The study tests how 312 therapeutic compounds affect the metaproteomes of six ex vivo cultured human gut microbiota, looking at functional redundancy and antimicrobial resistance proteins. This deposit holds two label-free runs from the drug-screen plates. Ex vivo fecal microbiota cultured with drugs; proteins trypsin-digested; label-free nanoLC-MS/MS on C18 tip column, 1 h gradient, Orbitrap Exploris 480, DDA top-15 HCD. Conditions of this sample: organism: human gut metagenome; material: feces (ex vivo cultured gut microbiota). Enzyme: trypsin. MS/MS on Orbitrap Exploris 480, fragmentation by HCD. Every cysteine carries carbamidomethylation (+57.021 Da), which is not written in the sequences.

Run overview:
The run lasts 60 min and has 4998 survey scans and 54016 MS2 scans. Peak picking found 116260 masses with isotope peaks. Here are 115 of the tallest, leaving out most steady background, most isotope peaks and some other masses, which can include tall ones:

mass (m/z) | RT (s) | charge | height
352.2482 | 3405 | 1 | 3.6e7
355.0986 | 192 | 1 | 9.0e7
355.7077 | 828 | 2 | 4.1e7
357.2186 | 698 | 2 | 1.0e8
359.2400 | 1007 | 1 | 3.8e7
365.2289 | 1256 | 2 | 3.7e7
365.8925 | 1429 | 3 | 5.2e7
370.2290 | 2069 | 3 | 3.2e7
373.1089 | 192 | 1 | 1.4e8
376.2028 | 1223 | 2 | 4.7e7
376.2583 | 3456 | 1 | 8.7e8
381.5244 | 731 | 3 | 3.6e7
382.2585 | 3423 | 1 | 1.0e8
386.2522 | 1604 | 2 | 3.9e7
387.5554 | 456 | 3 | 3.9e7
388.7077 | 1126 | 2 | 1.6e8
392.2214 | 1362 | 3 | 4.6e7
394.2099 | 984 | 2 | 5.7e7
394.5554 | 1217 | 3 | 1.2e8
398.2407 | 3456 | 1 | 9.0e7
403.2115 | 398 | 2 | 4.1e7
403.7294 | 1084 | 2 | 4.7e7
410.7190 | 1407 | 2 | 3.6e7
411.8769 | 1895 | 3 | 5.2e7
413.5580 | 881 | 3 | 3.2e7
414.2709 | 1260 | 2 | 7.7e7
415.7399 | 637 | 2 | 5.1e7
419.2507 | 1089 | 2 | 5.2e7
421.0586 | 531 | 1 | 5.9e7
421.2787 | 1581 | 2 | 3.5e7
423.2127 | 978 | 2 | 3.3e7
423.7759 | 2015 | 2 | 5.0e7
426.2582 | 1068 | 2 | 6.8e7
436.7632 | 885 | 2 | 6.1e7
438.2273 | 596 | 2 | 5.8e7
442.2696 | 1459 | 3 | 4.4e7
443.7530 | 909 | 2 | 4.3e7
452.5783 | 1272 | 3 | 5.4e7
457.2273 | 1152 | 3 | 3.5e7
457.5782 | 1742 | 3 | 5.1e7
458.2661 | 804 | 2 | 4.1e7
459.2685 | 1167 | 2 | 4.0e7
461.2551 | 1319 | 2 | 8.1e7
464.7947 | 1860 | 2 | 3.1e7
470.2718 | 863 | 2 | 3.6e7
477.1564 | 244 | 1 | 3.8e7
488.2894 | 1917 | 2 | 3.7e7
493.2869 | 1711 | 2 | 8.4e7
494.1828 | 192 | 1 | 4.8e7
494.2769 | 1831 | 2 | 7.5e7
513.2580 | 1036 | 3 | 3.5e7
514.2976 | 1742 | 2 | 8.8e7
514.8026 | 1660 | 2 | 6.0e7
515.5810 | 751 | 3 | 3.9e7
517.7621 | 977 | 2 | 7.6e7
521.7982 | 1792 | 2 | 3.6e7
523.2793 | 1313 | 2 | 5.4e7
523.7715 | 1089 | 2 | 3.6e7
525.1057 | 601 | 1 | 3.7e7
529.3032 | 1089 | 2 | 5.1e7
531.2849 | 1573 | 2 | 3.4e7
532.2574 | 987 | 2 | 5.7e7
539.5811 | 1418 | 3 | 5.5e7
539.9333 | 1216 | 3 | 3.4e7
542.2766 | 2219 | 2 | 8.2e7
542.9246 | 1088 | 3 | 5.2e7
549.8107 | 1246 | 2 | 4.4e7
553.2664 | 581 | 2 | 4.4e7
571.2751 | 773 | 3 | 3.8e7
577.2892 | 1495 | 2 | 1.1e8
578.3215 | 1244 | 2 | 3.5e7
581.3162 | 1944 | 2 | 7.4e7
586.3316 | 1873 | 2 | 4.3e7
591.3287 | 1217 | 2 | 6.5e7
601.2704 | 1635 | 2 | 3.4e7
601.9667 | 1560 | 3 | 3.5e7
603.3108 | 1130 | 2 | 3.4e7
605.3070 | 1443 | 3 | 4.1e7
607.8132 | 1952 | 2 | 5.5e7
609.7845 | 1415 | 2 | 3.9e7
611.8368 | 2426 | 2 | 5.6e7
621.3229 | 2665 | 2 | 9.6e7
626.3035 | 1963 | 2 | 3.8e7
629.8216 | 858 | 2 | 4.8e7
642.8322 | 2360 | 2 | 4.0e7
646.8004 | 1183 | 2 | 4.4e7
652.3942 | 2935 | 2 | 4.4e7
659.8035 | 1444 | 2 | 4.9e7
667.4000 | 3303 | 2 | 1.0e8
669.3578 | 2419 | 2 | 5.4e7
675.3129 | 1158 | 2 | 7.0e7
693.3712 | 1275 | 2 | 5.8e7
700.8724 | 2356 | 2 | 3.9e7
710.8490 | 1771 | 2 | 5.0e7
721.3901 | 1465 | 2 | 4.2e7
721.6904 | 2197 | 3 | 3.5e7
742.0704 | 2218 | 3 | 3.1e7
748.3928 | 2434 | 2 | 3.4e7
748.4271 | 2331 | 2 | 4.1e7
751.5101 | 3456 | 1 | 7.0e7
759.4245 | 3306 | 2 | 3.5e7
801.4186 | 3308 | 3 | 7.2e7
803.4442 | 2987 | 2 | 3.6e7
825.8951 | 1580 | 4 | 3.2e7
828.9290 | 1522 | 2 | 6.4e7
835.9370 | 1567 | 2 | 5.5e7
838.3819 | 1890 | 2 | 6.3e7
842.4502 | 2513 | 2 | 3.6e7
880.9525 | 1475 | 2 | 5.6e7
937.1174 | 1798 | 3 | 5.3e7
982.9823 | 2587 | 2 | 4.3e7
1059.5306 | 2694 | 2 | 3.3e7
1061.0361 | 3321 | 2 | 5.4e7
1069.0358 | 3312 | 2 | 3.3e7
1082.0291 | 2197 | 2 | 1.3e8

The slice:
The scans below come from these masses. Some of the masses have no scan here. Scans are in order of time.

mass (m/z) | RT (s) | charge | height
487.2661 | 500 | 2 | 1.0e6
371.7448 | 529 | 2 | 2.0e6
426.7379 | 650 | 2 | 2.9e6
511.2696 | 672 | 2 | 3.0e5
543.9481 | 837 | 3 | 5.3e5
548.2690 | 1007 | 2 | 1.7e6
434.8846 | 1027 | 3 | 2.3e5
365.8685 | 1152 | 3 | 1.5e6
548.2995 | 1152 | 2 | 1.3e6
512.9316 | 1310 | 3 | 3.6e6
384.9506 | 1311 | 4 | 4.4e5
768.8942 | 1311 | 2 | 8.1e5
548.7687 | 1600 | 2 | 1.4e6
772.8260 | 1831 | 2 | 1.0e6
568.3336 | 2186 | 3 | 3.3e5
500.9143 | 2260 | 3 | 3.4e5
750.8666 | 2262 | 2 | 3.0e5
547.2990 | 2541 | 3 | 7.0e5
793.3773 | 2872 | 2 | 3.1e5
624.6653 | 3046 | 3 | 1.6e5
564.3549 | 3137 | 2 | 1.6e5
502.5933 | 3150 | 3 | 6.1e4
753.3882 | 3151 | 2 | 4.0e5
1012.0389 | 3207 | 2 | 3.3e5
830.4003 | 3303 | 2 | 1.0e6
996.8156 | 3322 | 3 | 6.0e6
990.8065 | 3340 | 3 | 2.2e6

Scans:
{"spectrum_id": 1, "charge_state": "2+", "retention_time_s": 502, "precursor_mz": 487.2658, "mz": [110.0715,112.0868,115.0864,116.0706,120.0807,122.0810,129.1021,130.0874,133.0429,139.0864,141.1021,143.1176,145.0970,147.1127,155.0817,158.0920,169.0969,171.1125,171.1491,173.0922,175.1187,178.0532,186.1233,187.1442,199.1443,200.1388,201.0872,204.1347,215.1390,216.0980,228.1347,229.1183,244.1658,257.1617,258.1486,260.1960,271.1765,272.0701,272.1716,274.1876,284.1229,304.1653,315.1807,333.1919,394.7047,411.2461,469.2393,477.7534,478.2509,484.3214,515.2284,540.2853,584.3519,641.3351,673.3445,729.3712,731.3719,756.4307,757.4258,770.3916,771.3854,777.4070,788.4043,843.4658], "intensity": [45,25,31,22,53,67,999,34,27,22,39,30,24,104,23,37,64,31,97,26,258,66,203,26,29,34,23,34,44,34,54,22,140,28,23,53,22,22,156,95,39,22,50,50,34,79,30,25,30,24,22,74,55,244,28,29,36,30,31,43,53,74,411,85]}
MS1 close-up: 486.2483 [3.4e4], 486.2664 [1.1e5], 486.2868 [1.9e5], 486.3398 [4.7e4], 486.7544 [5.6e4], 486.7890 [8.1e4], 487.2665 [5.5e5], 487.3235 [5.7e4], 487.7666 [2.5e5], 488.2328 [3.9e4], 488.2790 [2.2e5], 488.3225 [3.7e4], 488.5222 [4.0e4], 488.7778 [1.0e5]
Peaks accounted for: 175.1187 [y1+]; 274.1876 [y2+]; 411.2461 [y3+]; 540.2853 [y4+]; 641.3351 [y5+]; 788.4043 [y6+]; 394.7047 [y6++]; 186.1233 [b2+]; 333.1919 [b3+]; 158.0920 [y1-NH3+]; 257.1617 [y2-NH3+]; 770.3916 [y6-H2O+]; 169.0969 [b2-NH3+]; 315.1807 [b3-H2O+]; 110.0715 [imm. H]; 112.0868 [imm. R-NH3]; 120.0807 [imm. F]
ID: GKFTEHVR
Match probability: 0.99

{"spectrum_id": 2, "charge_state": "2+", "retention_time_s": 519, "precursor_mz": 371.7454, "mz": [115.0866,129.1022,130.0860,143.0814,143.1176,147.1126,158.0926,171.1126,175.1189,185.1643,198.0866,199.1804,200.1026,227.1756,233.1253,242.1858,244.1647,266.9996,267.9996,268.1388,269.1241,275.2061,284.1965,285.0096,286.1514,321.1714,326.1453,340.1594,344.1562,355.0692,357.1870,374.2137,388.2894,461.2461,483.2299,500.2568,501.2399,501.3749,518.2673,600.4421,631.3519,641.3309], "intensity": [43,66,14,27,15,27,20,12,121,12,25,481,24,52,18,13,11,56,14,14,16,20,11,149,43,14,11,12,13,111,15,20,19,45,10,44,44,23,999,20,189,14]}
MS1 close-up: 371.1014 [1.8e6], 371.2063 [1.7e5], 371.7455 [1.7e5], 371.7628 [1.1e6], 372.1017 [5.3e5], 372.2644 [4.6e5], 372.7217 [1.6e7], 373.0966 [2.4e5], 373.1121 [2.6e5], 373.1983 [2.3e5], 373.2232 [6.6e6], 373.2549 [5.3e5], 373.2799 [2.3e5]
Peaks accounted for: -
ID: unassigned

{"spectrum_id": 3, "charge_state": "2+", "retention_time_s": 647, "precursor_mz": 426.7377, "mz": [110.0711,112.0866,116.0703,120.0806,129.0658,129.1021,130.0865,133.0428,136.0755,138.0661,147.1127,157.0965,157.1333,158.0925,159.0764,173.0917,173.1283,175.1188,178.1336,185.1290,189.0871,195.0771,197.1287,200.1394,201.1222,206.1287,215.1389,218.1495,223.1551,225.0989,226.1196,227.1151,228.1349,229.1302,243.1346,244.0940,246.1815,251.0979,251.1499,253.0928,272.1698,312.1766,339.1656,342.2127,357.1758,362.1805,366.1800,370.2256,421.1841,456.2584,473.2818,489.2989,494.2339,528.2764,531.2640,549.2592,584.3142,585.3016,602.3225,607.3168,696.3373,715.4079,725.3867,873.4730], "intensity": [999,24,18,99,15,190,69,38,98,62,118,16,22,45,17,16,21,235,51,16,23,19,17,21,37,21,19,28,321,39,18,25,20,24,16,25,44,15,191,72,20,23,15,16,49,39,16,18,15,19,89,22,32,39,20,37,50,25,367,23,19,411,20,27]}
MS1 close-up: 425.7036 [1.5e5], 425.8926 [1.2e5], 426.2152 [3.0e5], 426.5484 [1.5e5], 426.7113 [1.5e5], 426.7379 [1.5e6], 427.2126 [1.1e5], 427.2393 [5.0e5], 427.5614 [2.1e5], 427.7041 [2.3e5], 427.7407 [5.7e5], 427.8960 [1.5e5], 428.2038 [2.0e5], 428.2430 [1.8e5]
Peaks accounted for: 175.1188 [y1+]; 473.2818 [y4+]; 602.3225 [y5+]; 715.4079 [y6+]; 251.1499 [b2+]; 494.2339 [b4+]; 607.3168 [b5+]; 158.0925 [y1-NH3+]; 229.1302 [y2-NH3+]; 342.2127 [y3-NH3+]; 456.2584 [y4-NH3+]; 584.3142 [y5-H2O+]; 585.3016 [y5-NH3+]; 362.1805 [b3-H2O+]; 223.1551 [a2+]; 157.1333 [internal LA-CO]; 185.1290 [internal LA]; 200.1394 [internal NL-CO]; 215.1389 [internal LE-CO]; 228.1349 [internal NL]; 243.1346 [internal LE]; 244.0940 [internal EN]; 339.1656 [internal LEN-H2O]; 357.1758 [internal LEN]; 110.0711 [imm. H]; 112.0866 [imm. R-NH3]
ID: HLENLAR
Match probability: 0.99

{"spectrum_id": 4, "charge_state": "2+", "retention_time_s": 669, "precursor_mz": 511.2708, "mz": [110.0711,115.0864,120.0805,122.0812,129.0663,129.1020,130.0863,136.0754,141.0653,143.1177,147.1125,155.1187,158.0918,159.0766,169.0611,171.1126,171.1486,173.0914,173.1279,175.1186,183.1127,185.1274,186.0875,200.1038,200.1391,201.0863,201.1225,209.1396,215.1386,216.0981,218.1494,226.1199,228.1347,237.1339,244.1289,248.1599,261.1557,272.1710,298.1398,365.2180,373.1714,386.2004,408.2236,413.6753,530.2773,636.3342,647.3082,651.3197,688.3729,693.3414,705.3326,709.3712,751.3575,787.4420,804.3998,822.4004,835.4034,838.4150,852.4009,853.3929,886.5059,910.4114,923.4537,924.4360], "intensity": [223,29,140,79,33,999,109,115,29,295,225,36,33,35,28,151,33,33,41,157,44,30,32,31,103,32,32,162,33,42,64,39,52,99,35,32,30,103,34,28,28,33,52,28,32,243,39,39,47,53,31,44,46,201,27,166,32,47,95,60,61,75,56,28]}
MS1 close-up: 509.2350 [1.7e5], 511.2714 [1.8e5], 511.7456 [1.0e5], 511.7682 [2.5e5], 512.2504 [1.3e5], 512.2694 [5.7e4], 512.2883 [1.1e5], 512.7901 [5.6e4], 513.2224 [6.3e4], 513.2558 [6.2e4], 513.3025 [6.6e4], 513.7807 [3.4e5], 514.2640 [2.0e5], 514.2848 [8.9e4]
Peaks accounted for: 147.1125 [y1+]; 218.1494 [y2+]; 365.2180 [y3+]; 636.3342 [y6+]; 751.3575 [y7+]; 822.4004 [y8+]; 200.1391 [b2+]; 386.2004 [b4+]; 129.1020 [y1-H2O+]; 130.0863 [y1-NH3+]; 201.1225 [y2-NH3+]; 183.1127 [b2-NH3+]; 120.0805 [imm. F]
ID: AKADPSSFAK
Match probability: 0.99

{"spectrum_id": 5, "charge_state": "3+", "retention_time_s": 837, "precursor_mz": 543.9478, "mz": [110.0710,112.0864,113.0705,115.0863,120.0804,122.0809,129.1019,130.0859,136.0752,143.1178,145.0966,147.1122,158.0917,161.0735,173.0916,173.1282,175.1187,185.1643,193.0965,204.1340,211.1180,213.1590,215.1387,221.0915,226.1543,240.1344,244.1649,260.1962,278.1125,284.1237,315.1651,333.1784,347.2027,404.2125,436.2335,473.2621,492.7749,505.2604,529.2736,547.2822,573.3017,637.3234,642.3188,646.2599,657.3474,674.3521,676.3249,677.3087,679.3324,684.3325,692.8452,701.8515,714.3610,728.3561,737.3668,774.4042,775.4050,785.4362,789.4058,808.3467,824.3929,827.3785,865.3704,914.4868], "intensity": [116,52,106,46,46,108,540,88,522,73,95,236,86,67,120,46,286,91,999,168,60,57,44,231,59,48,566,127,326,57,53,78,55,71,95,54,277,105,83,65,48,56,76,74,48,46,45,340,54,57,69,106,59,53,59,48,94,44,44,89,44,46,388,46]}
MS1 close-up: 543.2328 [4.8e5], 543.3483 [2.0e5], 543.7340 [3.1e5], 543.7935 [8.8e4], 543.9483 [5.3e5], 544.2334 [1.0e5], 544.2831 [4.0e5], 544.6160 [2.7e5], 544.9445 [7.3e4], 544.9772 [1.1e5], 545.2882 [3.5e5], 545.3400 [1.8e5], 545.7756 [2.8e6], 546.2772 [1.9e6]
Peaks accounted for: 175.1187 [y1+]; 347.2027 [y3+]; 547.2822 [y5+]; 676.3249 [y6+]; 789.4058 [y7+]; 473.2621 [y8++]; 573.3017 [y10++]; 637.3234 [y11++]; 701.8515 [y12++]; 642.3188 [b11++]; 692.8452 [b12++]; 728.3561 [b13++]; 158.0917 [y1-NH3+]; 529.2736 [y5-H2O+]; 211.1180 [b2-NH3+]; 824.3929 [b7-NH3+]; 684.3325 [b12-NH3++]; 112.0864 [imm. R-NH3]
ID: AREQAERLEAETAR
Match probability: 0.99
Probable second peptide in the scan: GYGMGDTAEGK, 2+, precursor 543.23. Ions: 147.1122 [y1+]; 204.1340 [y2+]; 221.0915 [b2+]; 278.1125 [b3+]; 333.1784 [y3+]; 404.2125 [y4+]; 505.2604 [y5+]; 677.3087 [y7+]; 808.3467 [y8+]; 865.3704 [y9+]

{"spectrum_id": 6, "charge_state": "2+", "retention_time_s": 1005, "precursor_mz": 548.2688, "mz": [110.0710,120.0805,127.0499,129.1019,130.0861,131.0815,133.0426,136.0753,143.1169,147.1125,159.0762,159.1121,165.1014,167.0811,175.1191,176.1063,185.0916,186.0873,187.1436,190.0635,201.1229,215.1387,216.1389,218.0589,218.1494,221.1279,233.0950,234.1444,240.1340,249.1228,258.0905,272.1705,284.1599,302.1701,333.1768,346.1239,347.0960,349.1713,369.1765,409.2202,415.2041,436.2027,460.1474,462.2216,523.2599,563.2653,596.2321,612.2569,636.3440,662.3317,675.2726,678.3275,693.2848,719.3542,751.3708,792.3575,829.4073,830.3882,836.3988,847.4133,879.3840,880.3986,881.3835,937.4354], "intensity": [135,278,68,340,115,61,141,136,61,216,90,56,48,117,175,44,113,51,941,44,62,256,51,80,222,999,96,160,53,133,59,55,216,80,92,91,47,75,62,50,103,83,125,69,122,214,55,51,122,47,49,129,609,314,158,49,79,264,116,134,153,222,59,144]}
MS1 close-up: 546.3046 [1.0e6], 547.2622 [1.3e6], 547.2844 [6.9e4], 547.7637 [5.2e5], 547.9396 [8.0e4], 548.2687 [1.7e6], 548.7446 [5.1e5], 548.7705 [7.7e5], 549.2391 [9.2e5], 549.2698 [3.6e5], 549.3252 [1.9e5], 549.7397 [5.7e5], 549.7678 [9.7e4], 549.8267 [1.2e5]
Peaks accounted for: 147.1125 [y1+]; 218.1494 [y2+]; 333.1768 [y3+]; 462.2216 [y4+]; 563.2653 [y5+]; 662.3317 [y6+]; 719.3542 [y7+]; 847.4133 [y8+]; 249.1228 [b2+]; 129.1019 [y1-H2O+]; 130.0861 [y1-NH3+]; 201.1229 [y2-NH3+]; 829.4073 [y8-H2O+]; 830.3882 [y8-NH3+]; 415.2041 [y8-H2O++]; 221.1279 [a2+]; 346.1239 [internal TED]; 120.0805 [imm. F]
ID: TFQGVTEDAK
Match probability: 0.99
Probable second peptide in the scan: TLSVPCSDSK, 2+, precursor 547.26. Ions: 215.1387 [b2+]; 234.1444 [y2+]; 302.1701 [b3+]; 349.1713 [y3+]; 436.2027 [y4+]; 596.2321 [y5+]; 693.2848 [y6+]; 792.3575 [y7+]; 879.3840 [y8+]

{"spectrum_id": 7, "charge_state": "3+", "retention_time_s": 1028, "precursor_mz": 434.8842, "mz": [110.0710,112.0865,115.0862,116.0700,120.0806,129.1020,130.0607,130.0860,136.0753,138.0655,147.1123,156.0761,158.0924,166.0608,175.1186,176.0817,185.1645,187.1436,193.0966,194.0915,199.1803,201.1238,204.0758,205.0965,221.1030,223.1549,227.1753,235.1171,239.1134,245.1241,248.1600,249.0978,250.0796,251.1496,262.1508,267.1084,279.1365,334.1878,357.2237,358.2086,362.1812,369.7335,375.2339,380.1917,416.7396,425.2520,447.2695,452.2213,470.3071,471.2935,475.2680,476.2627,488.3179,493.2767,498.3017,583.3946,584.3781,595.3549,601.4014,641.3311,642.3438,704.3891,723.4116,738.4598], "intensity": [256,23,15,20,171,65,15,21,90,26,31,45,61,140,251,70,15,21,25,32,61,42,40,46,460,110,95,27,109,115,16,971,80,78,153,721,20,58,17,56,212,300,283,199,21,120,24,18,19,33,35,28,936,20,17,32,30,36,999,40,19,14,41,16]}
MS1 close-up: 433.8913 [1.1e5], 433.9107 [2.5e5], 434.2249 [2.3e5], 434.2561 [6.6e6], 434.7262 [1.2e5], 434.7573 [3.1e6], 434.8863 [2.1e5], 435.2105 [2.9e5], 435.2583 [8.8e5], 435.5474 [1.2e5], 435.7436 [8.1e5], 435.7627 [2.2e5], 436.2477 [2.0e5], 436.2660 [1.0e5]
Peaks accounted for: -
ID: none found

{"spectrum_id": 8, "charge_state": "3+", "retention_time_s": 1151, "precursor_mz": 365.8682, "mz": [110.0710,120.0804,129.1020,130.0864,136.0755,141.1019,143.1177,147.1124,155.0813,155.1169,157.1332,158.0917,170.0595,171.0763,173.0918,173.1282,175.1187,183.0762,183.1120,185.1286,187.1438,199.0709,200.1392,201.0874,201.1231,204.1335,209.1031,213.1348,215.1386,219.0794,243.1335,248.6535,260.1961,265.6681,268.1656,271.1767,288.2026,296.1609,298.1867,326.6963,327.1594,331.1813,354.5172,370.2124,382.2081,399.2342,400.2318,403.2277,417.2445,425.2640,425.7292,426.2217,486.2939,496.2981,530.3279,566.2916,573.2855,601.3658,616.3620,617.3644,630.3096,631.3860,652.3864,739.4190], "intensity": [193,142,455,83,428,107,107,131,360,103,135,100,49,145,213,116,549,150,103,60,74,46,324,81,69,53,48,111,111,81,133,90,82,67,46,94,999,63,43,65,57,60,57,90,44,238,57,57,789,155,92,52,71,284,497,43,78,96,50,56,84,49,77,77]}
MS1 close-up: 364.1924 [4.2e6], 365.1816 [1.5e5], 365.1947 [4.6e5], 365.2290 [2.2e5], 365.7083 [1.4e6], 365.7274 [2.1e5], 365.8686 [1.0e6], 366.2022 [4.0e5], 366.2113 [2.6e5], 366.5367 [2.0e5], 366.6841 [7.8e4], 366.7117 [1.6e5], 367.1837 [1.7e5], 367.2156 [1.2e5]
Peaks accounted for: 175.1187 [y1+]; 288.2026 [y2+]; 425.2640 [y3+]; 213.1348 [y3++]; 496.2981 [y4+]; 248.6535 [y4++]; 298.1867 [y5++]; 652.3864 [y6+]; 326.6963 [y6++]; 739.4190 [y7+]; 370.2124 [y7++]; 158.0917 [y1-NH3+]; 271.1767 [y2-NH3+]; 425.7292 [y8-H2O++]; 426.2217 [y8-NH3++]; 200.1392 [a2+]; 110.0710 [imm. H]
ID: NIESGVAHIR
Match probability: 0.99

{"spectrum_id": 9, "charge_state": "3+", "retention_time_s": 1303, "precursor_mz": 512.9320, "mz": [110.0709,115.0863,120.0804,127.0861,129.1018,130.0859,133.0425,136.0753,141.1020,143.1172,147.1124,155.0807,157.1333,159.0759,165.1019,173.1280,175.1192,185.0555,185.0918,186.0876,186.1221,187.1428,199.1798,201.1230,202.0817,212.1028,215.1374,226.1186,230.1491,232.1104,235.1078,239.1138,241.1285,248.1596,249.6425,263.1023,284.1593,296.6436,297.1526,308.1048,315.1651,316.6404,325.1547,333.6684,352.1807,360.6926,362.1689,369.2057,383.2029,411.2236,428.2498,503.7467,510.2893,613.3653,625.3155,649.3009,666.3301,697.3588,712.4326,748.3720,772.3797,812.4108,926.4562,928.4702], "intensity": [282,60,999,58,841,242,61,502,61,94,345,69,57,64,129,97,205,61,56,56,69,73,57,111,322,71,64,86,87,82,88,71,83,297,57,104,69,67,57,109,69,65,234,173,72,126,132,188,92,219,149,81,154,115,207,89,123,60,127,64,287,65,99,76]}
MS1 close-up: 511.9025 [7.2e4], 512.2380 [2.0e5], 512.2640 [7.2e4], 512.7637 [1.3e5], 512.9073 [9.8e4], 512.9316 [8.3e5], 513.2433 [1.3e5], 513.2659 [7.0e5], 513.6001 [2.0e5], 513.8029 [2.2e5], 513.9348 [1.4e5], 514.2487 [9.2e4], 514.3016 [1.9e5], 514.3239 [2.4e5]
Peaks accounted for: 147.1124 [y1+]; 248.1596 [y2+]; 411.2236 [y3+]; 510.2893 [y4+]; 625.3155 [y5+]; 772.3797 [y6+]; 928.4702 [y8+]; 230.1491 [b2+]; 241.1285 [b4++]; 666.3301 [b6+]; 333.6684 [b6++]; 383.2029 [b7++]; 129.1018 [y1-H2O+]; 130.0859 [y1-NH3+]; 296.6436 [b5-NH3++]; 649.3009 [b6-NH3+]; 325.1547 [b6-NH3++]; 748.3720 [b7-NH3+]; 186.0876 [internal QG]; 235.1078 [internal FD-CO]; 239.1138 [internal TH]; 263.1023 [internal FD]; 362.1689 [internal VFD]; 110.0709 [imm. H]; 120.0804 [imm. F]; 136.0753 [imm. Y]
ID: KTHNQGVFDVYTK
Match probability: 0.99

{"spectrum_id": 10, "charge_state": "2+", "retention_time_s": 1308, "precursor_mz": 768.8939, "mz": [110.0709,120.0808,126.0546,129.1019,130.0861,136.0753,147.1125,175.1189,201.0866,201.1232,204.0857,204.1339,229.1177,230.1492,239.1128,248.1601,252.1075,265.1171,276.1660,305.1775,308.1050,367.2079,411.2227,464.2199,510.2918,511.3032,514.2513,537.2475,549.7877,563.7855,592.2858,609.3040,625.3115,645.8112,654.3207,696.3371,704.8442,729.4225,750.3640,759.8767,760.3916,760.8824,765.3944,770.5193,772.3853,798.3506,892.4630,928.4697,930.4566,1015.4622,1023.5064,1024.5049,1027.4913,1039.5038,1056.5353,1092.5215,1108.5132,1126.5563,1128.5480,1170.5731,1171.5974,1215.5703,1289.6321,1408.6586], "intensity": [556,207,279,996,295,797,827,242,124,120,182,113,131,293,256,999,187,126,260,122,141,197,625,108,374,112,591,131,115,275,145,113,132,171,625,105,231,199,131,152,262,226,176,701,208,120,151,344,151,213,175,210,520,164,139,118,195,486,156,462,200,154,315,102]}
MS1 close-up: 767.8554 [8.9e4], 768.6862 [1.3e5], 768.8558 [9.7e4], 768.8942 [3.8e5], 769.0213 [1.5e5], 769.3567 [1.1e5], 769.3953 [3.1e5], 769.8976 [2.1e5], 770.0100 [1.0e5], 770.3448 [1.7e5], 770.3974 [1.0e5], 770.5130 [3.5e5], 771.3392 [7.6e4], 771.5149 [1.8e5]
Same neutral mass as scan 9, at another charge and at about the same time. Shared peaks include scan 9's b2+, y1+, y2+, y3+, y4+, y5+, y6+ and y8+.
Peaks accounted for: 147.1125 [y1+]; 248.1601 [y2+]; 411.2227 [y3+]; 510.2918 [y4+]; 625.3115 [y5+]; 772.3853 [y6+]; 928.4697 [y8+]; 1056.5353 [y9+]; 1170.5731 [y10+]; 654.3207 [y11++]; 704.8442 [y12++]; 230.1492 [b2+]; 367.2079 [b3+]; 609.3040 [b5+]; 765.3944 [b7+]; 1027.4913 [b9+]; 514.2513 [b9++]; 1126.5563 [b10+]; 563.7855 [b10++]; 1289.6321 [b11+]; 129.1019 [y1-H2O+]; 130.0861 [y1-NH3+]; 1039.5038 [y9-NH3+]; 645.8112 [y11-NH3++]; 696.3371 [y12-NH3++]; 464.2199 [b4-NH3+]; 592.2858 [b5-NH3+]; 759.8767 [prec-H2O++]; 239.1128 [internal TH]; 252.1075 [internal HN]; 265.1171 [internal YT]; 110.0709 [imm. H]; 120.0808 [imm. F]; 136.0753 [imm. Y]
ID: KTHNQGVFDVYTK
Match probability: 0.99

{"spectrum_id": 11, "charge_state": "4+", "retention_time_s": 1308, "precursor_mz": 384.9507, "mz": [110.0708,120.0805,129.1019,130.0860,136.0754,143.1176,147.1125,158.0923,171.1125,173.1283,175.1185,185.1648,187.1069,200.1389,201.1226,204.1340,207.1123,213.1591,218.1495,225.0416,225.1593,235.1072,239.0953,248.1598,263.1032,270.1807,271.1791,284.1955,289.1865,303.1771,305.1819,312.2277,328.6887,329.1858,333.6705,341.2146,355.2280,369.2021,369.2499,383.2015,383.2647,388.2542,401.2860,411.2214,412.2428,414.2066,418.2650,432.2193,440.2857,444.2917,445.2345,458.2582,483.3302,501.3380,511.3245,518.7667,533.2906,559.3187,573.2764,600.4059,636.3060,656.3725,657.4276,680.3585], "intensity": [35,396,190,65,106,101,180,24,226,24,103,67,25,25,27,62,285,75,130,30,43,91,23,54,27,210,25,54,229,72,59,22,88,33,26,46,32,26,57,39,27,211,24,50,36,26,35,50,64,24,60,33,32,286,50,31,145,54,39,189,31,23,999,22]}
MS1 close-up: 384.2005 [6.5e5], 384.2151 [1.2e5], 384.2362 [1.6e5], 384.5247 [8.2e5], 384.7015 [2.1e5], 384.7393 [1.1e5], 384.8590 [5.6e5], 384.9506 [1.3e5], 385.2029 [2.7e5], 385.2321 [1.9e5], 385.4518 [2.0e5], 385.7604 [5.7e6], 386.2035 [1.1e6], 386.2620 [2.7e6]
Same neutral mass as scan 10, at another charge and at about the same time. Shared peaks include scan 10's y1+, y2+ and y3+.
Peaks accounted for: 147.1125 [y1+]; 248.1598 [y2+]; 411.2214 [y3+]; 333.6705 [b6++]; 383.2015 [b7++]; 129.1019 [y1-H2O+]; 130.0860 [y1-NH3+]; 636.3060 [b11-H2O++]; 110.0708 [imm. H]; 120.0805 [imm. F]; 136.0754 [imm. Y]
ID: KTHNQGVFDVYTK
Match probability: 0.90

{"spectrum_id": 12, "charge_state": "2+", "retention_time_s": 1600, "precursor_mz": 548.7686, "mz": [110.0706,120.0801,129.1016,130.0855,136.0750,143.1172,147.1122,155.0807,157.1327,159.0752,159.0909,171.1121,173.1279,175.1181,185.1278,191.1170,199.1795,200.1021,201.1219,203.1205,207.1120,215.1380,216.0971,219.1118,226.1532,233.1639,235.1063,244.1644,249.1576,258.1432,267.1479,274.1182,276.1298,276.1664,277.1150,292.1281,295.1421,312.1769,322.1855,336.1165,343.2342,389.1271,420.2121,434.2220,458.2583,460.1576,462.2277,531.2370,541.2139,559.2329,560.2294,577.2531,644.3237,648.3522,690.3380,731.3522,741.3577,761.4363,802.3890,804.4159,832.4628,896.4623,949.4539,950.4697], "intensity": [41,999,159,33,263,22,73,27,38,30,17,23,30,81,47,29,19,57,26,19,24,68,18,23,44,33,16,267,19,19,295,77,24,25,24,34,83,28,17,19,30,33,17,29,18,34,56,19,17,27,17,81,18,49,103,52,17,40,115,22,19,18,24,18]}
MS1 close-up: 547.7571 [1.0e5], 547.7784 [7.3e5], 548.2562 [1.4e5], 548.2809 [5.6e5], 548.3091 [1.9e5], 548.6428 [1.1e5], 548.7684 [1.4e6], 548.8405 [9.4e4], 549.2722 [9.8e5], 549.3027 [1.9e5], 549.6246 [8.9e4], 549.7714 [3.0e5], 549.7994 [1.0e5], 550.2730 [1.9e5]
Peaks accounted for: 147.1122 [y1+]; 244.1644 [y2+]; 343.2342 [y3+]; 458.2583 [y4+]; 644.3237 [y6+]; 731.3522 [y7+]; 802.3890 [y8+]; 949.4539 [y9+]; 295.1421 [b2+]; 129.1016 [y1-H2O+]; 130.0855 [y1-NH3+]; 226.1532 [y2-H2O+]; 267.1479 [a2+]; 159.0752 [internal AS]; 191.1170 [internal FA-CO]; 219.1118 [internal FA]; 389.1271 [internal SADD]; 120.0801 [imm. F]
ID: FFASADDVPK
Match probability: 0.99

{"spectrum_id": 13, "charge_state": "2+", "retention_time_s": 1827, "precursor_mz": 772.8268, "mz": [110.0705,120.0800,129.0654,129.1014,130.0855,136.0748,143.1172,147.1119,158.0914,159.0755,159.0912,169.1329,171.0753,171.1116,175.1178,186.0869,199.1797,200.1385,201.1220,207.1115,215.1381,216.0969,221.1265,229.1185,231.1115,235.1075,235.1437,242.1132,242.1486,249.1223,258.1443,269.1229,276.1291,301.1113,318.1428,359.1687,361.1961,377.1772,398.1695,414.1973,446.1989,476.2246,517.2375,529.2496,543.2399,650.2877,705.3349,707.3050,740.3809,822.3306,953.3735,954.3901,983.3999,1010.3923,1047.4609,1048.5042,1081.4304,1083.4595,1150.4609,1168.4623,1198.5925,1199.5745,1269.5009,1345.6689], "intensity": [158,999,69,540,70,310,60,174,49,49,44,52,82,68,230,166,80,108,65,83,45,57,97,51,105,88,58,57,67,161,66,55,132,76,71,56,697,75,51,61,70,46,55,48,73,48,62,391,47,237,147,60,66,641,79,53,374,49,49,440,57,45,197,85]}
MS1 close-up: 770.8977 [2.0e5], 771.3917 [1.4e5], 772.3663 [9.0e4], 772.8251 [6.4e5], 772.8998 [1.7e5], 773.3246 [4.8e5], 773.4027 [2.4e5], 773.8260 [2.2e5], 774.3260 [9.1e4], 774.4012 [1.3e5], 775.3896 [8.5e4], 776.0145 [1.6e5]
Peaks accounted for: 175.1178 [y1+]; 361.1961 [y2+]; 476.2246 [y3+]; 650.2877 [y5+]; 707.3050 [y6+]; 822.3306 [y7+]; 953.3735 [y8+]; 1010.3923 [y9+]; 1081.4304 [y10+]; 1168.4623 [y11+]; 1269.5009 [y12+]; 129.0654 [b2+]; 276.1291 [b3+]; 377.1772 [b4+]; 158.0914 [y1-NH3+]; 1150.4609 [y11-H2O+]; 359.1687 [b4-H2O+]; 446.1989 [b5-H2O+]; 517.2375 [b6-H2O+]; 159.0755 [internal SA]; 216.0969 [internal SAG]; 221.1265 [internal FT-CO]; 231.1115 [internal FT-H2O]; 249.1223 [internal FT]; 120.0800 [imm. F]; 159.0912 [imm. W]
ID: GAFTSAGMDGSSDWR
Match probability: 0.99

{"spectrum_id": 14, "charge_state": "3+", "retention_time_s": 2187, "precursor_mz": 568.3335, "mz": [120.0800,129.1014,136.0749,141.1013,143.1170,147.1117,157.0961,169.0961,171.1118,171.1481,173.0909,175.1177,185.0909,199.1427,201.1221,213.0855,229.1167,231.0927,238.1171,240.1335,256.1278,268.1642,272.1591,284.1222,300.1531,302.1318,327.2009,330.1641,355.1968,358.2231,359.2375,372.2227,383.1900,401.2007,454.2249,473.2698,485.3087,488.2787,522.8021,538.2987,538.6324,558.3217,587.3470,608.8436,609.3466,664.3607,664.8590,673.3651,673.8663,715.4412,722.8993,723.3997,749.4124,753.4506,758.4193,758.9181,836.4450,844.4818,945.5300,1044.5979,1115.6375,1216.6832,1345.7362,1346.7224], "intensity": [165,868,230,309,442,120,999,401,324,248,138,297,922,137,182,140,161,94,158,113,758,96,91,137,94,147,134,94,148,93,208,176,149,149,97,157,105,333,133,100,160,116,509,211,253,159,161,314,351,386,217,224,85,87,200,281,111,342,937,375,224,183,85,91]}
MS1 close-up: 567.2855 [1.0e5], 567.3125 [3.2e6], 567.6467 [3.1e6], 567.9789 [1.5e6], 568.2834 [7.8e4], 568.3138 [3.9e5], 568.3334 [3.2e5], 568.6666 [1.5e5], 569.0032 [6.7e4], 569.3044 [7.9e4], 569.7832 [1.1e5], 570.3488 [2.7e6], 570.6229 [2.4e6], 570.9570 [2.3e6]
Peaks accounted for: 147.1117 [y1+]; 372.2227 [y4+]; 485.3087 [y5+]; 749.4124 [y7+]; 836.4450 [y8+]; 199.1427 [b2+]; 753.4506 [b7+]; 609.3466 [b11++]; 129.1014 [y1-H2O+]; 201.1221 [y2-NH3+]; 355.1968 [y4-NH3+]; 171.1481 [a2+]; 136.0749 [imm. Y]
ID: VVIKPESLSTYLGPAK as its M+1 isotope
Match probability: 0.90

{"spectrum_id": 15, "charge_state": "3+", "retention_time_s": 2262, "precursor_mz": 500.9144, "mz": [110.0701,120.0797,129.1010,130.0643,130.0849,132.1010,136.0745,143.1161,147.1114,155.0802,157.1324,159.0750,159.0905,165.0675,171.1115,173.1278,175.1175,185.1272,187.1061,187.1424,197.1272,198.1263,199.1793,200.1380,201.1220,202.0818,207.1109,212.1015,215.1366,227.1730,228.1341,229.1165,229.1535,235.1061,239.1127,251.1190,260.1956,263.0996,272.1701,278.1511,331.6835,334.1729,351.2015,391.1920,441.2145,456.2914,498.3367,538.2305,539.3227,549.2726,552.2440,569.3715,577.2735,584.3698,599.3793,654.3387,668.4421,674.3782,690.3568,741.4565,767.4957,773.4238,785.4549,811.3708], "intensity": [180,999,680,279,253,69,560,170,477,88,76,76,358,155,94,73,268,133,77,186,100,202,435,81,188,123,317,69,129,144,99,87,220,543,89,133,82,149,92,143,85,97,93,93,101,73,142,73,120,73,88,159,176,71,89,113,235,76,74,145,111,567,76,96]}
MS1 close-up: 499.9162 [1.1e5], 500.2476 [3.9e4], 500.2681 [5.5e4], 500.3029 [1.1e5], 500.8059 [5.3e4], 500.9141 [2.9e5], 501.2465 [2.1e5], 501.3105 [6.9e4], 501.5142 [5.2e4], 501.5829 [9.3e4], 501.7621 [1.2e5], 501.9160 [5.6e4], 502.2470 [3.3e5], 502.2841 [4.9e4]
Peaks accounted for: 147.1114 [y1+]; 278.1511 [y2+]; 441.2145 [y3+]; 811.3708 [y6+]; 391.1920 [b3+]; 577.2735 [b4+]; 690.3568 [b5+]; 129.1010 [y1-H2O+]; 130.0849 [y1-NH3+]; 552.2440 [y4-NH3+]; 120.0797 [imm. F]; 136.0745 [imm. Y]; 159.0905 [imm. W]
ID: KFDWLNQQYMK
Match probability: 0.99

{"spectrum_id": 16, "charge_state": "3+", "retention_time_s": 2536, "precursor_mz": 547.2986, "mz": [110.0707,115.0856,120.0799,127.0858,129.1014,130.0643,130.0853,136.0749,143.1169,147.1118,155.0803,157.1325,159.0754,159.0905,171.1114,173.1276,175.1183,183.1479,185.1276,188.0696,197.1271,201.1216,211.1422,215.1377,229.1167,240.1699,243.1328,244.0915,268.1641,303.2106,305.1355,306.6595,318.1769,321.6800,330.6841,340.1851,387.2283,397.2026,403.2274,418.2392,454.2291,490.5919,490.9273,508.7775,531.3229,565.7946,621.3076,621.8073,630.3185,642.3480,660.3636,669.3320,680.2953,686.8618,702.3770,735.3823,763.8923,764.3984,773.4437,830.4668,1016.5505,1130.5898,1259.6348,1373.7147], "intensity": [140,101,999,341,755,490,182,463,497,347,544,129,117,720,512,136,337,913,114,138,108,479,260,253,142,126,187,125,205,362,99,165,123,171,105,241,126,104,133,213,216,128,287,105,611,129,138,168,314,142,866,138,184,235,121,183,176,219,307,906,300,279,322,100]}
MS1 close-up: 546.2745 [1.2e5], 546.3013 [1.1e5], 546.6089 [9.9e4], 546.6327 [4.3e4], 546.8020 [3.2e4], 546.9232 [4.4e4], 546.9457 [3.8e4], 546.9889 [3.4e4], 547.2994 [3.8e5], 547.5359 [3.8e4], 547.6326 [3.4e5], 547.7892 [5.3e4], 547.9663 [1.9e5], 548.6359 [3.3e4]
Peaks accounted for: 147.1118 [y1+]; 303.2106 [y2+]; 418.2392 [y3+]; 531.3229 [y4+]; 660.3636 [y5+]; 330.6841 [y5++]; 773.4437 [y6+]; 387.2283 [y6++]; 830.4668 [y7+]; 1016.5505 [y8+]; 508.7775 [y8++]; 1130.5898 [y9+]; 565.7946 [y9++]; 1259.6348 [y10+]; 630.3185 [y10++]; 686.8618 [y11++]; 735.3823 [y12++]; 490.5919 [y12+++]; 763.8923 [y13++]; 171.1114 [b2+]; 268.1641 [b3+]; 129.1014 [y1-H2O+]; 130.0853 [y1-NH3+]; 642.3480 [y5-H2O+]; 321.6800 [y5-H2O++]; 621.3076 [y10-H2O++]; 621.8073 [y10-NH3++]; 143.1169 [a2+]; 240.1699 [a3+]; 127.0858 [internal GP-CO]; 155.0803 [internal GP]; 183.1479 [internal PI-CO]; 201.1216 [internal LD-CO]; 211.1422 [internal PI]; 215.1377 [internal IE-CO]; 229.1167 [internal LD]; 243.1328 [internal IE]; 244.0915 [internal EN]; 340.1851 [internal PIE]; 397.2026 [internal GPIE]; 454.2291 [internal PIEN]; 159.0905 [imm. W]; 764.3984 [y13++ isotope]
ID: LGPIENWGLELDRK
Match probability: 0.99

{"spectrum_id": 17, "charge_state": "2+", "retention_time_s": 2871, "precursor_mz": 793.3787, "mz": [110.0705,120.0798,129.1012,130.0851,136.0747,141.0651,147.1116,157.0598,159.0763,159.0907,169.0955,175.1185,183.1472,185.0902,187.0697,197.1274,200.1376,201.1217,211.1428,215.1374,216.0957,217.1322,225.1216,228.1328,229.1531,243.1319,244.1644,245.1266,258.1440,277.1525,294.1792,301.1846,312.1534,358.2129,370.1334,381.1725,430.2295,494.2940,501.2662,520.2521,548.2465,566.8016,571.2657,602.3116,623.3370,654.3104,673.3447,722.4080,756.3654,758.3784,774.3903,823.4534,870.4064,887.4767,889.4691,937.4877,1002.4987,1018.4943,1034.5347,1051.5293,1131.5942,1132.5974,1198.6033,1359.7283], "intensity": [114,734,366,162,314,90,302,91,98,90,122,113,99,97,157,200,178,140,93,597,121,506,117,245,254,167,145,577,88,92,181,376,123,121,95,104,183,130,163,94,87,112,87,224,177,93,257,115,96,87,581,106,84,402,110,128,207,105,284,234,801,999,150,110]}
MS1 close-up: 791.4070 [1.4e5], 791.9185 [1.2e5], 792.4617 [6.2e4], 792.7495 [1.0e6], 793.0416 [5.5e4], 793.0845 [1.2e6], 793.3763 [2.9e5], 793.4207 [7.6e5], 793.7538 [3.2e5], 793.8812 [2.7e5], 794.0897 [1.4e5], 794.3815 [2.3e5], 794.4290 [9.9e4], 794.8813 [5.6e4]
Peaks accounted for: 147.1116 [y1+]; 294.1792 [y2+]; 494.2940 [y4+]; 623.3370 [y5+]; 722.4080 [y6+]; 823.4534 [y7+]; 937.4877 [y8+]; 1051.5293 [y9+]; 1198.6033 [y10+]; 187.0697 [b2+]; 129.1012 [y1-H2O+]; 130.0851 [y1-NH3+]; 277.1525 [y2-NH3+]; 370.1334 [b4-H2O+]; 159.0763 [a2+]; 120.0798 [imm. F]
ID: ADNSFNNTVESLFK
Match probability: 0.99
Probable second peptide in the scan: ELSSATTTNINLPFITATAEGPK, 3+, precursor 792.75. Ions: 243.1319 [b2+]; 244.1644 [y2+]; 301.1846 [y3+]; 430.2295 [y4+]; 501.2662 [y5+]; 602.3116 [y6+]; 673.3447 [y7+]; 774.3903 [y8+]; 887.4767 [y9+]; 1018.4943 [b10+]; 1131.5942 [y11+]

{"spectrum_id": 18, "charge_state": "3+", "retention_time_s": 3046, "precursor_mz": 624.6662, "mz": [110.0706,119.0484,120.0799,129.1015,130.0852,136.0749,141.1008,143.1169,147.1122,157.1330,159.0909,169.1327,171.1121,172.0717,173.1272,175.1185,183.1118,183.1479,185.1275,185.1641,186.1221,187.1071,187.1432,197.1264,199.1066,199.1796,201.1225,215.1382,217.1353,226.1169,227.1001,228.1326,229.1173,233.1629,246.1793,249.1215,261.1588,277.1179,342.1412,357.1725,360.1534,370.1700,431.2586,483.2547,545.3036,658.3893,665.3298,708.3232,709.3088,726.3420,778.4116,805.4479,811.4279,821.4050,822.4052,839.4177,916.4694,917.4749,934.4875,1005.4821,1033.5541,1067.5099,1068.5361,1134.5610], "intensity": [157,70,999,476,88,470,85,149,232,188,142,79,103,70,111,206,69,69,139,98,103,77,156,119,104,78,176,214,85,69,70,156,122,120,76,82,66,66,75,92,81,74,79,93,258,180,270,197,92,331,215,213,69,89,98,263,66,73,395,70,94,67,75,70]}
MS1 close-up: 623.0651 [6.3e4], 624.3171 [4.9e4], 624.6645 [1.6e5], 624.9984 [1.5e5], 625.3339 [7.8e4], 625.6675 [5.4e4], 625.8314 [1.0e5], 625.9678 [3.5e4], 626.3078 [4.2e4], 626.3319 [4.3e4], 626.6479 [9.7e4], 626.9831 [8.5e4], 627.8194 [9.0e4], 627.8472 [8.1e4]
Peaks accounted for: 147.1122 [y1+]; 246.1793 [y2+]; 431.2586 [y4+]; 545.3036 [y5+]; 658.3893 [y6+]; 805.4479 [y7+]; 934.4875 [y8+]; 1033.5541 [y9+]; 199.1066 [b2+]; 357.1725 [b4+]; 726.3420 [b8+]; 839.4177 [b9+]; 1067.5099 [b11+]; 129.1015 [y1-H2O+]; 130.0852 [y1-NH3+]; 916.4694 [y8-H2O+]; 917.4749 [y8-NH3+]; 708.3232 [b8-H2O+]; 709.3088 [b8-NH3+]; 821.4050 [b9-H2O+]; 822.4052 [b9-NH3+]; 171.1121 [a2+]; 228.1326 [a3+]; 811.4279 [a9+]; 172.0717 [internal GN]; 201.1225 [internal VE-CO]; 229.1173 [internal VE]; 233.1629 [internal FI-CO]; 249.1215 [internal EF-CO]; 261.1588 [internal FI]; 277.1179 [internal EF]; 370.1700 [internal PTGN]; 483.2547 [internal PTGNI]; 120.0799 [imm. F]
ID: TPGTPTGNIVEFINANVK
Match probability: 0.99

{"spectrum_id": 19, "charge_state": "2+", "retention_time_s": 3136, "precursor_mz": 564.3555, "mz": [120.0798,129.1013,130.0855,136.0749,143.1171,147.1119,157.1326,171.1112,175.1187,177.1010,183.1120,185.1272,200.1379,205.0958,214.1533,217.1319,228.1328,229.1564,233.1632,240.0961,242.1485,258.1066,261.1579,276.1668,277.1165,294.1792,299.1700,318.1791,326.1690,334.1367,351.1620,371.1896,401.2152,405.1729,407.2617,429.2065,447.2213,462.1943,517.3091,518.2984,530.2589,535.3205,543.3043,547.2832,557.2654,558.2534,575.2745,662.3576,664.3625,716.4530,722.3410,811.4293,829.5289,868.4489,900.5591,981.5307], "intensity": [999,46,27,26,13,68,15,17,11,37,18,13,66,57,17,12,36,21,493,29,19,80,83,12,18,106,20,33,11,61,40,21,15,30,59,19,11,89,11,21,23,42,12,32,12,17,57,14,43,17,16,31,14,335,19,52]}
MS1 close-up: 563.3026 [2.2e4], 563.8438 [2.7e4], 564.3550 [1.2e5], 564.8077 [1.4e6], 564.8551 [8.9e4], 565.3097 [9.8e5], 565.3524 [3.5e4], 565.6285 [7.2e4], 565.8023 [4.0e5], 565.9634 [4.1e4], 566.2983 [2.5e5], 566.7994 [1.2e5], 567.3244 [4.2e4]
Peaks accounted for: 147.1119 [y1+]; 716.4530 [y6+]; 829.5289 [y7+]; 900.5591 [y8+]; 228.1328 [b2+]; 299.1700 [b3+]; 129.1013 [y1-H2O+]; 130.0855 [y1-NH3+]; 200.1379 [a2+]
ID: NLAIIETILK
Match probability: 0.90

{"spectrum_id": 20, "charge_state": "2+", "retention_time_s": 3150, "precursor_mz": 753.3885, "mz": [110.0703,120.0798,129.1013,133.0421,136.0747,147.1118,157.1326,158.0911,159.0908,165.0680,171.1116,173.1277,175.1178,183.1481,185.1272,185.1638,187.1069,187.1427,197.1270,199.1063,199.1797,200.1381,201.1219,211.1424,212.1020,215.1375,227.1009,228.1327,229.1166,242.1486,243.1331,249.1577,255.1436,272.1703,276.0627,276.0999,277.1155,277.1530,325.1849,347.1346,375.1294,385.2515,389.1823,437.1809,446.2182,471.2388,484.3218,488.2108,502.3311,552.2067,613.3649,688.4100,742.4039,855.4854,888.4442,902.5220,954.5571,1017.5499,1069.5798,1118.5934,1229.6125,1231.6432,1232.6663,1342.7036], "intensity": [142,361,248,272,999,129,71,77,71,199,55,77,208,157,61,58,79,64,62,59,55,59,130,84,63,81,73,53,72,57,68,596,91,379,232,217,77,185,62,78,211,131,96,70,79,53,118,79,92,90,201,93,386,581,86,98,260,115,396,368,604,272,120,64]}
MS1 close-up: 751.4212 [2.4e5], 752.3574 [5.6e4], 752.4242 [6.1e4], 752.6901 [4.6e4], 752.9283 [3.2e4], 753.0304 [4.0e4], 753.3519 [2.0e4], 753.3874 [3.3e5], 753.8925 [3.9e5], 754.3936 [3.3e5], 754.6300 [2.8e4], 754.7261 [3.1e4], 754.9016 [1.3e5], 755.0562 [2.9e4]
Peaks accounted for: 175.1178 [y1+]; 272.1703 [y2+]; 385.2515 [y3+]; 484.3218 [y4+]; 613.3649 [y5+]; 742.4039 [y6+]; 855.4854 [y7+]; 954.5571 [y8+]; 1069.5798 [y9+]; 1229.6125 [y10+]; 1342.7036 [y11+]; 277.1530 [b2+]; 437.1809 [b3+]; 552.2067 [b4+]; 158.0911 [y1-NH3+]; 255.1436 [y2-NH3+]; 249.1577 [a2+]; 183.1481 [internal IP-CO]; 201.1219 [internal EV-CO]; 211.1424 [internal IP]; 215.1375 [internal LE-CO]; 229.1166 [internal EV]; 243.1331 [internal LE]; 276.0627 [internal CD]; 375.1294 [internal CDV]; 471.2388 [internal VLEE]; 488.2108 [internal LCDV]; 133.0421 [imm. C(cam)]; 136.0747 [imm. Y]
ID: YLCDVLEEVIPR
Match probability: 0.99

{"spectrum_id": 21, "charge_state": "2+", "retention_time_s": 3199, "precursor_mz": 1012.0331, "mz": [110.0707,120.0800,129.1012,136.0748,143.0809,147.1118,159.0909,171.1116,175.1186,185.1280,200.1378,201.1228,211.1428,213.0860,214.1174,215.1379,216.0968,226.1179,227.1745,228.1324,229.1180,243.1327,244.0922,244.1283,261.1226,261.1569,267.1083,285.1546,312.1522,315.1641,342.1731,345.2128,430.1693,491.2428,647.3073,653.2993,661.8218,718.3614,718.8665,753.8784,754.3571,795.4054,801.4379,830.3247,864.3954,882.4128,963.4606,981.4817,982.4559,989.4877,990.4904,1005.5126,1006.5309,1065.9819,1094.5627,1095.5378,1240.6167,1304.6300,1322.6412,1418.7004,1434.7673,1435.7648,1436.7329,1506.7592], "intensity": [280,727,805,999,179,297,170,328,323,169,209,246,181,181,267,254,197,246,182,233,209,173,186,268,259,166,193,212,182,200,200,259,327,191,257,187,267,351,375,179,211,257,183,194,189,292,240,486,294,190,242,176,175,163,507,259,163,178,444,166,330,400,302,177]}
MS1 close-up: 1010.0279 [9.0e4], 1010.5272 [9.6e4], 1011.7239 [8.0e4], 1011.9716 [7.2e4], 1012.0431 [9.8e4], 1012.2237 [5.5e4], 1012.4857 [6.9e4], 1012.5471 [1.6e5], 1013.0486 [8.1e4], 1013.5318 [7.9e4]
Peaks accounted for: 345.2128 [y4+]; 267.1083 [b2+]; 430.1693 [b3+]; 754.3571 [b6+]; 882.4128 [b7+]; 981.4817 [b8+]; 1094.5627 [b9+]; 1322.6412 [b12+]; 661.8218 [b12++]; 718.3614 [b13++]; 1506.7592 [b14+]; 753.8784 [b14++]; 185.1280 [y2-H2O+]; 864.3954 [b7-H2O+]; 963.4606 [b8-H2O+]; 1304.6300 [b12-H2O+]; 1418.7004 [b13-NH3+]; 795.4054 [b15-H2O++]; 214.1174 [internal AAA]; 226.1179 [internal ATA-H2O]; 228.1324 [internal IGG]; 244.1283 [internal ATA]; 285.1546 [internal GNI]; 315.1641 [internal ATAA]; 342.1731 [internal IGGN]; 110.0707 [imm. H]; 136.0748 [imm. Y]; 718.8665 [b13++ isotope]
ID: EHYPNLQVIGGNIATAAAAL
Match probability: 0.99

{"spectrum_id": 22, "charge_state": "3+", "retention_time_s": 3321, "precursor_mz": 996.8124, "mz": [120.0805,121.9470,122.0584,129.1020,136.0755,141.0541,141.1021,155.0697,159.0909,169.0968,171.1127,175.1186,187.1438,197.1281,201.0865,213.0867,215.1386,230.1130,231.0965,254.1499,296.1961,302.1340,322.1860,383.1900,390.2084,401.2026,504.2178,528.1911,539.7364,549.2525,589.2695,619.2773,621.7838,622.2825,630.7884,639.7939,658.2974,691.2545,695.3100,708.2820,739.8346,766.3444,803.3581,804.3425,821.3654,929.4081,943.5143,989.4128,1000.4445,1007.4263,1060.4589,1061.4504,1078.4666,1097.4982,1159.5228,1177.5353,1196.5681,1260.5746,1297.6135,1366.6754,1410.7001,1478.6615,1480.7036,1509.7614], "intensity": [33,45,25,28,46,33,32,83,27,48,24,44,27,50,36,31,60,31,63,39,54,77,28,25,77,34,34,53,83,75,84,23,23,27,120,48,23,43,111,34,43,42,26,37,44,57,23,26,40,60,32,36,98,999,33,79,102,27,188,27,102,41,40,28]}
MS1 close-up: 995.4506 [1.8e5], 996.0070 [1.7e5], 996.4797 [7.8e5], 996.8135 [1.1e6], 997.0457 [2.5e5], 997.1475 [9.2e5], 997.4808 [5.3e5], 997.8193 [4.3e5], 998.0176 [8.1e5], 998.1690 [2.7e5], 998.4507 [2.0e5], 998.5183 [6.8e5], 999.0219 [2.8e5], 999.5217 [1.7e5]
Peaks accounted for: 175.1186 [y1+]; 390.2084 [y3+]; 619.2773 [y5+]; 766.3444 [y6+]; 929.4081 [y7+]; 1000.4445 [y8+]; 1097.4982 [y9+]; 549.2525 [y9++]; 1196.5681 [y10+]; 1297.6135 [y11+]; 1410.7001 [y12+]; 1509.7614 [y13+]; 230.1130 [b2+]; 708.2820 [b6+]; 821.3654 [b7+]; 1007.4263 [b9+]; 1078.4666 [b10+]; 1177.5353 [b11+]; 1478.6615 [b14+]; 213.0867 [b2-NH3+]; 528.1911 [b5-NH3+]; 691.2545 [b6-NH3+]; 803.3581 [b7-H2O+]; 804.3425 [b7-NH3+]; 989.4128 [b9-H2O+]; 1060.4589 [b10-H2O+]; 1159.5228 [b11-H2O+]; 1260.5746 [b12-H2O+]; 141.1021 [internal PA-CO]; 169.0968 [internal PA]; 171.1127 [internal LG]; 187.1438 [internal IT-CO]; 197.1281 [internal VP]; 201.0865 [internal AE]; 215.1386 [internal IT]; 231.0965 [internal TE]; 302.1340 [internal TAE]; 401.2026 [internal EAVT]; 120.0805 [imm. F]; 136.0755 [imm. Y]
ID: QTAEDYLGEAVTEAVITVPAYFNDSQR as its M+1 isotope
Match probability: 0.99

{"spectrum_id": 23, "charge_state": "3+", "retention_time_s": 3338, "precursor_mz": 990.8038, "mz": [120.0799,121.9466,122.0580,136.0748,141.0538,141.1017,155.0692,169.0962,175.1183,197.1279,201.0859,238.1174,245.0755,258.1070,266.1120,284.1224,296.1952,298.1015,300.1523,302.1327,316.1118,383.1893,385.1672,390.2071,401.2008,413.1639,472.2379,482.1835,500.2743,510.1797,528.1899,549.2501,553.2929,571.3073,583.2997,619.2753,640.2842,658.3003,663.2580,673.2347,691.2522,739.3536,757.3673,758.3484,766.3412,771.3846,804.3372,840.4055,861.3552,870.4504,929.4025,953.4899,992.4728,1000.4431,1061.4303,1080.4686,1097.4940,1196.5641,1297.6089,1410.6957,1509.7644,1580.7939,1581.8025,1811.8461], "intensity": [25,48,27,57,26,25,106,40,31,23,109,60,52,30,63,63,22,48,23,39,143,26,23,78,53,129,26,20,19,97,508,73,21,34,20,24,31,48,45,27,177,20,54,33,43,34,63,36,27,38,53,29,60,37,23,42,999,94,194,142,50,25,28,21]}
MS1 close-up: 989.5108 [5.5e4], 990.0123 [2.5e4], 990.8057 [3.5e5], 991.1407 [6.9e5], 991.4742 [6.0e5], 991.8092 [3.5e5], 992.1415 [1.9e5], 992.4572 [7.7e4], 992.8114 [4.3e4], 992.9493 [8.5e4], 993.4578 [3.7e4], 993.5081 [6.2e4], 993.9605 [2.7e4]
Peaks accounted for: 175.1183 [y1+]; 390.2071 [y3+]; 619.2753 [y5+]; 766.3412 [y6+]; 929.4025 [y7+]; 1000.4431 [y8+]; 1097.4940 [y9+]; 549.2501 [y9++]; 1196.5641 [y10+]; 1297.6089 [y11+]; 1410.6957 [y12+]; 1509.7644 [y13+]; 1580.7939 [y14+]; 284.1224 [b3+]; 413.1639 [b4+]; 528.1899 [b5+]; 691.2522 [b6+]; 804.3372 [b7+]; 861.3552 [b8+]; 1061.4303 [b10+]; 1080.4686 [y9-NH3+]; 266.1120 [b3-H2O+]; 510.1797 [b5-H2O+]; 385.1672 [a4+]; 663.2580 [a6+]; 141.1017 [internal PA-CO]; 169.0962 [internal PA]; 197.1279 [internal VP]; 201.0859 [internal AE]; 245.0755 [internal ED]; 258.1070 [internal GEA]; 298.1015 [internal AED-H2O]; 300.1523 [internal LGE]; 302.1327 [internal TAE]; 316.1118 [internal AED]; 401.2008 [internal EAVT]; 120.0799 [imm. F]; 136.0748 [imm. Y]; 1581.8025 [y14+ isotope]
ID: (pyro)-QTAEDYLGEAVTEAVITVPAYFNDSQR
Match probability: 0.99

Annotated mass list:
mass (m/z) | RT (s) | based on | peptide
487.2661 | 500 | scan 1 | GKFTEHVR
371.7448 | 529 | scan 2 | unassigned
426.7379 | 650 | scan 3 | HLENLAR
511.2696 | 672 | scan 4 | AKADPSSFAK
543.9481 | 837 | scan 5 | AREQAERLEAETAR
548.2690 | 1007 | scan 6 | TFQGVTEDAK
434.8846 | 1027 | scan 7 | unassigned
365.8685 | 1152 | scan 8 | NIESGVAHIR
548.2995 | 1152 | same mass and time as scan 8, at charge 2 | NIESGVAHIR
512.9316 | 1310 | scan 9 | KTHNQGVFDVYTK
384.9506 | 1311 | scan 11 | KTHNQGVFDVYTK
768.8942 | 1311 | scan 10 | KTHNQGVFDVYTK
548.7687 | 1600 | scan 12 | FFASADDVPK
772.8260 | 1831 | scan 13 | GAFTSAGMDGSSDWR
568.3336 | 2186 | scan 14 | VVIKPESLSTYLGPAK as its M+1 isotope
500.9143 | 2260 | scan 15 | KFDWLNQQYMK
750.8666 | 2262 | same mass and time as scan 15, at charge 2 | KFDWLNQQYMK
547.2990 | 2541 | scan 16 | LGPIENWGLELDRK
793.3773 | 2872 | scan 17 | ADNSFNNTVESLFK
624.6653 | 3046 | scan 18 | TPGTPTGNIVEFINANVK
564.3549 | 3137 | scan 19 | NLAIIETILK
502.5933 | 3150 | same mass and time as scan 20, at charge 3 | YLCDVLEEVIPR
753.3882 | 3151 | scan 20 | YLCDVLEEVIPR
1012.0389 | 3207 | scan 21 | EHYPNLQVIGGNIATAAAAL
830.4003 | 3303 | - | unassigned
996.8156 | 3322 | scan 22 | QTAEDYLGEAVTEAVITVPAYFNDSQR as its M+1 isotope
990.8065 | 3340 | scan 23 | (pyro)-QTAEDYLGEAVTEAVITVPAYFNDSQR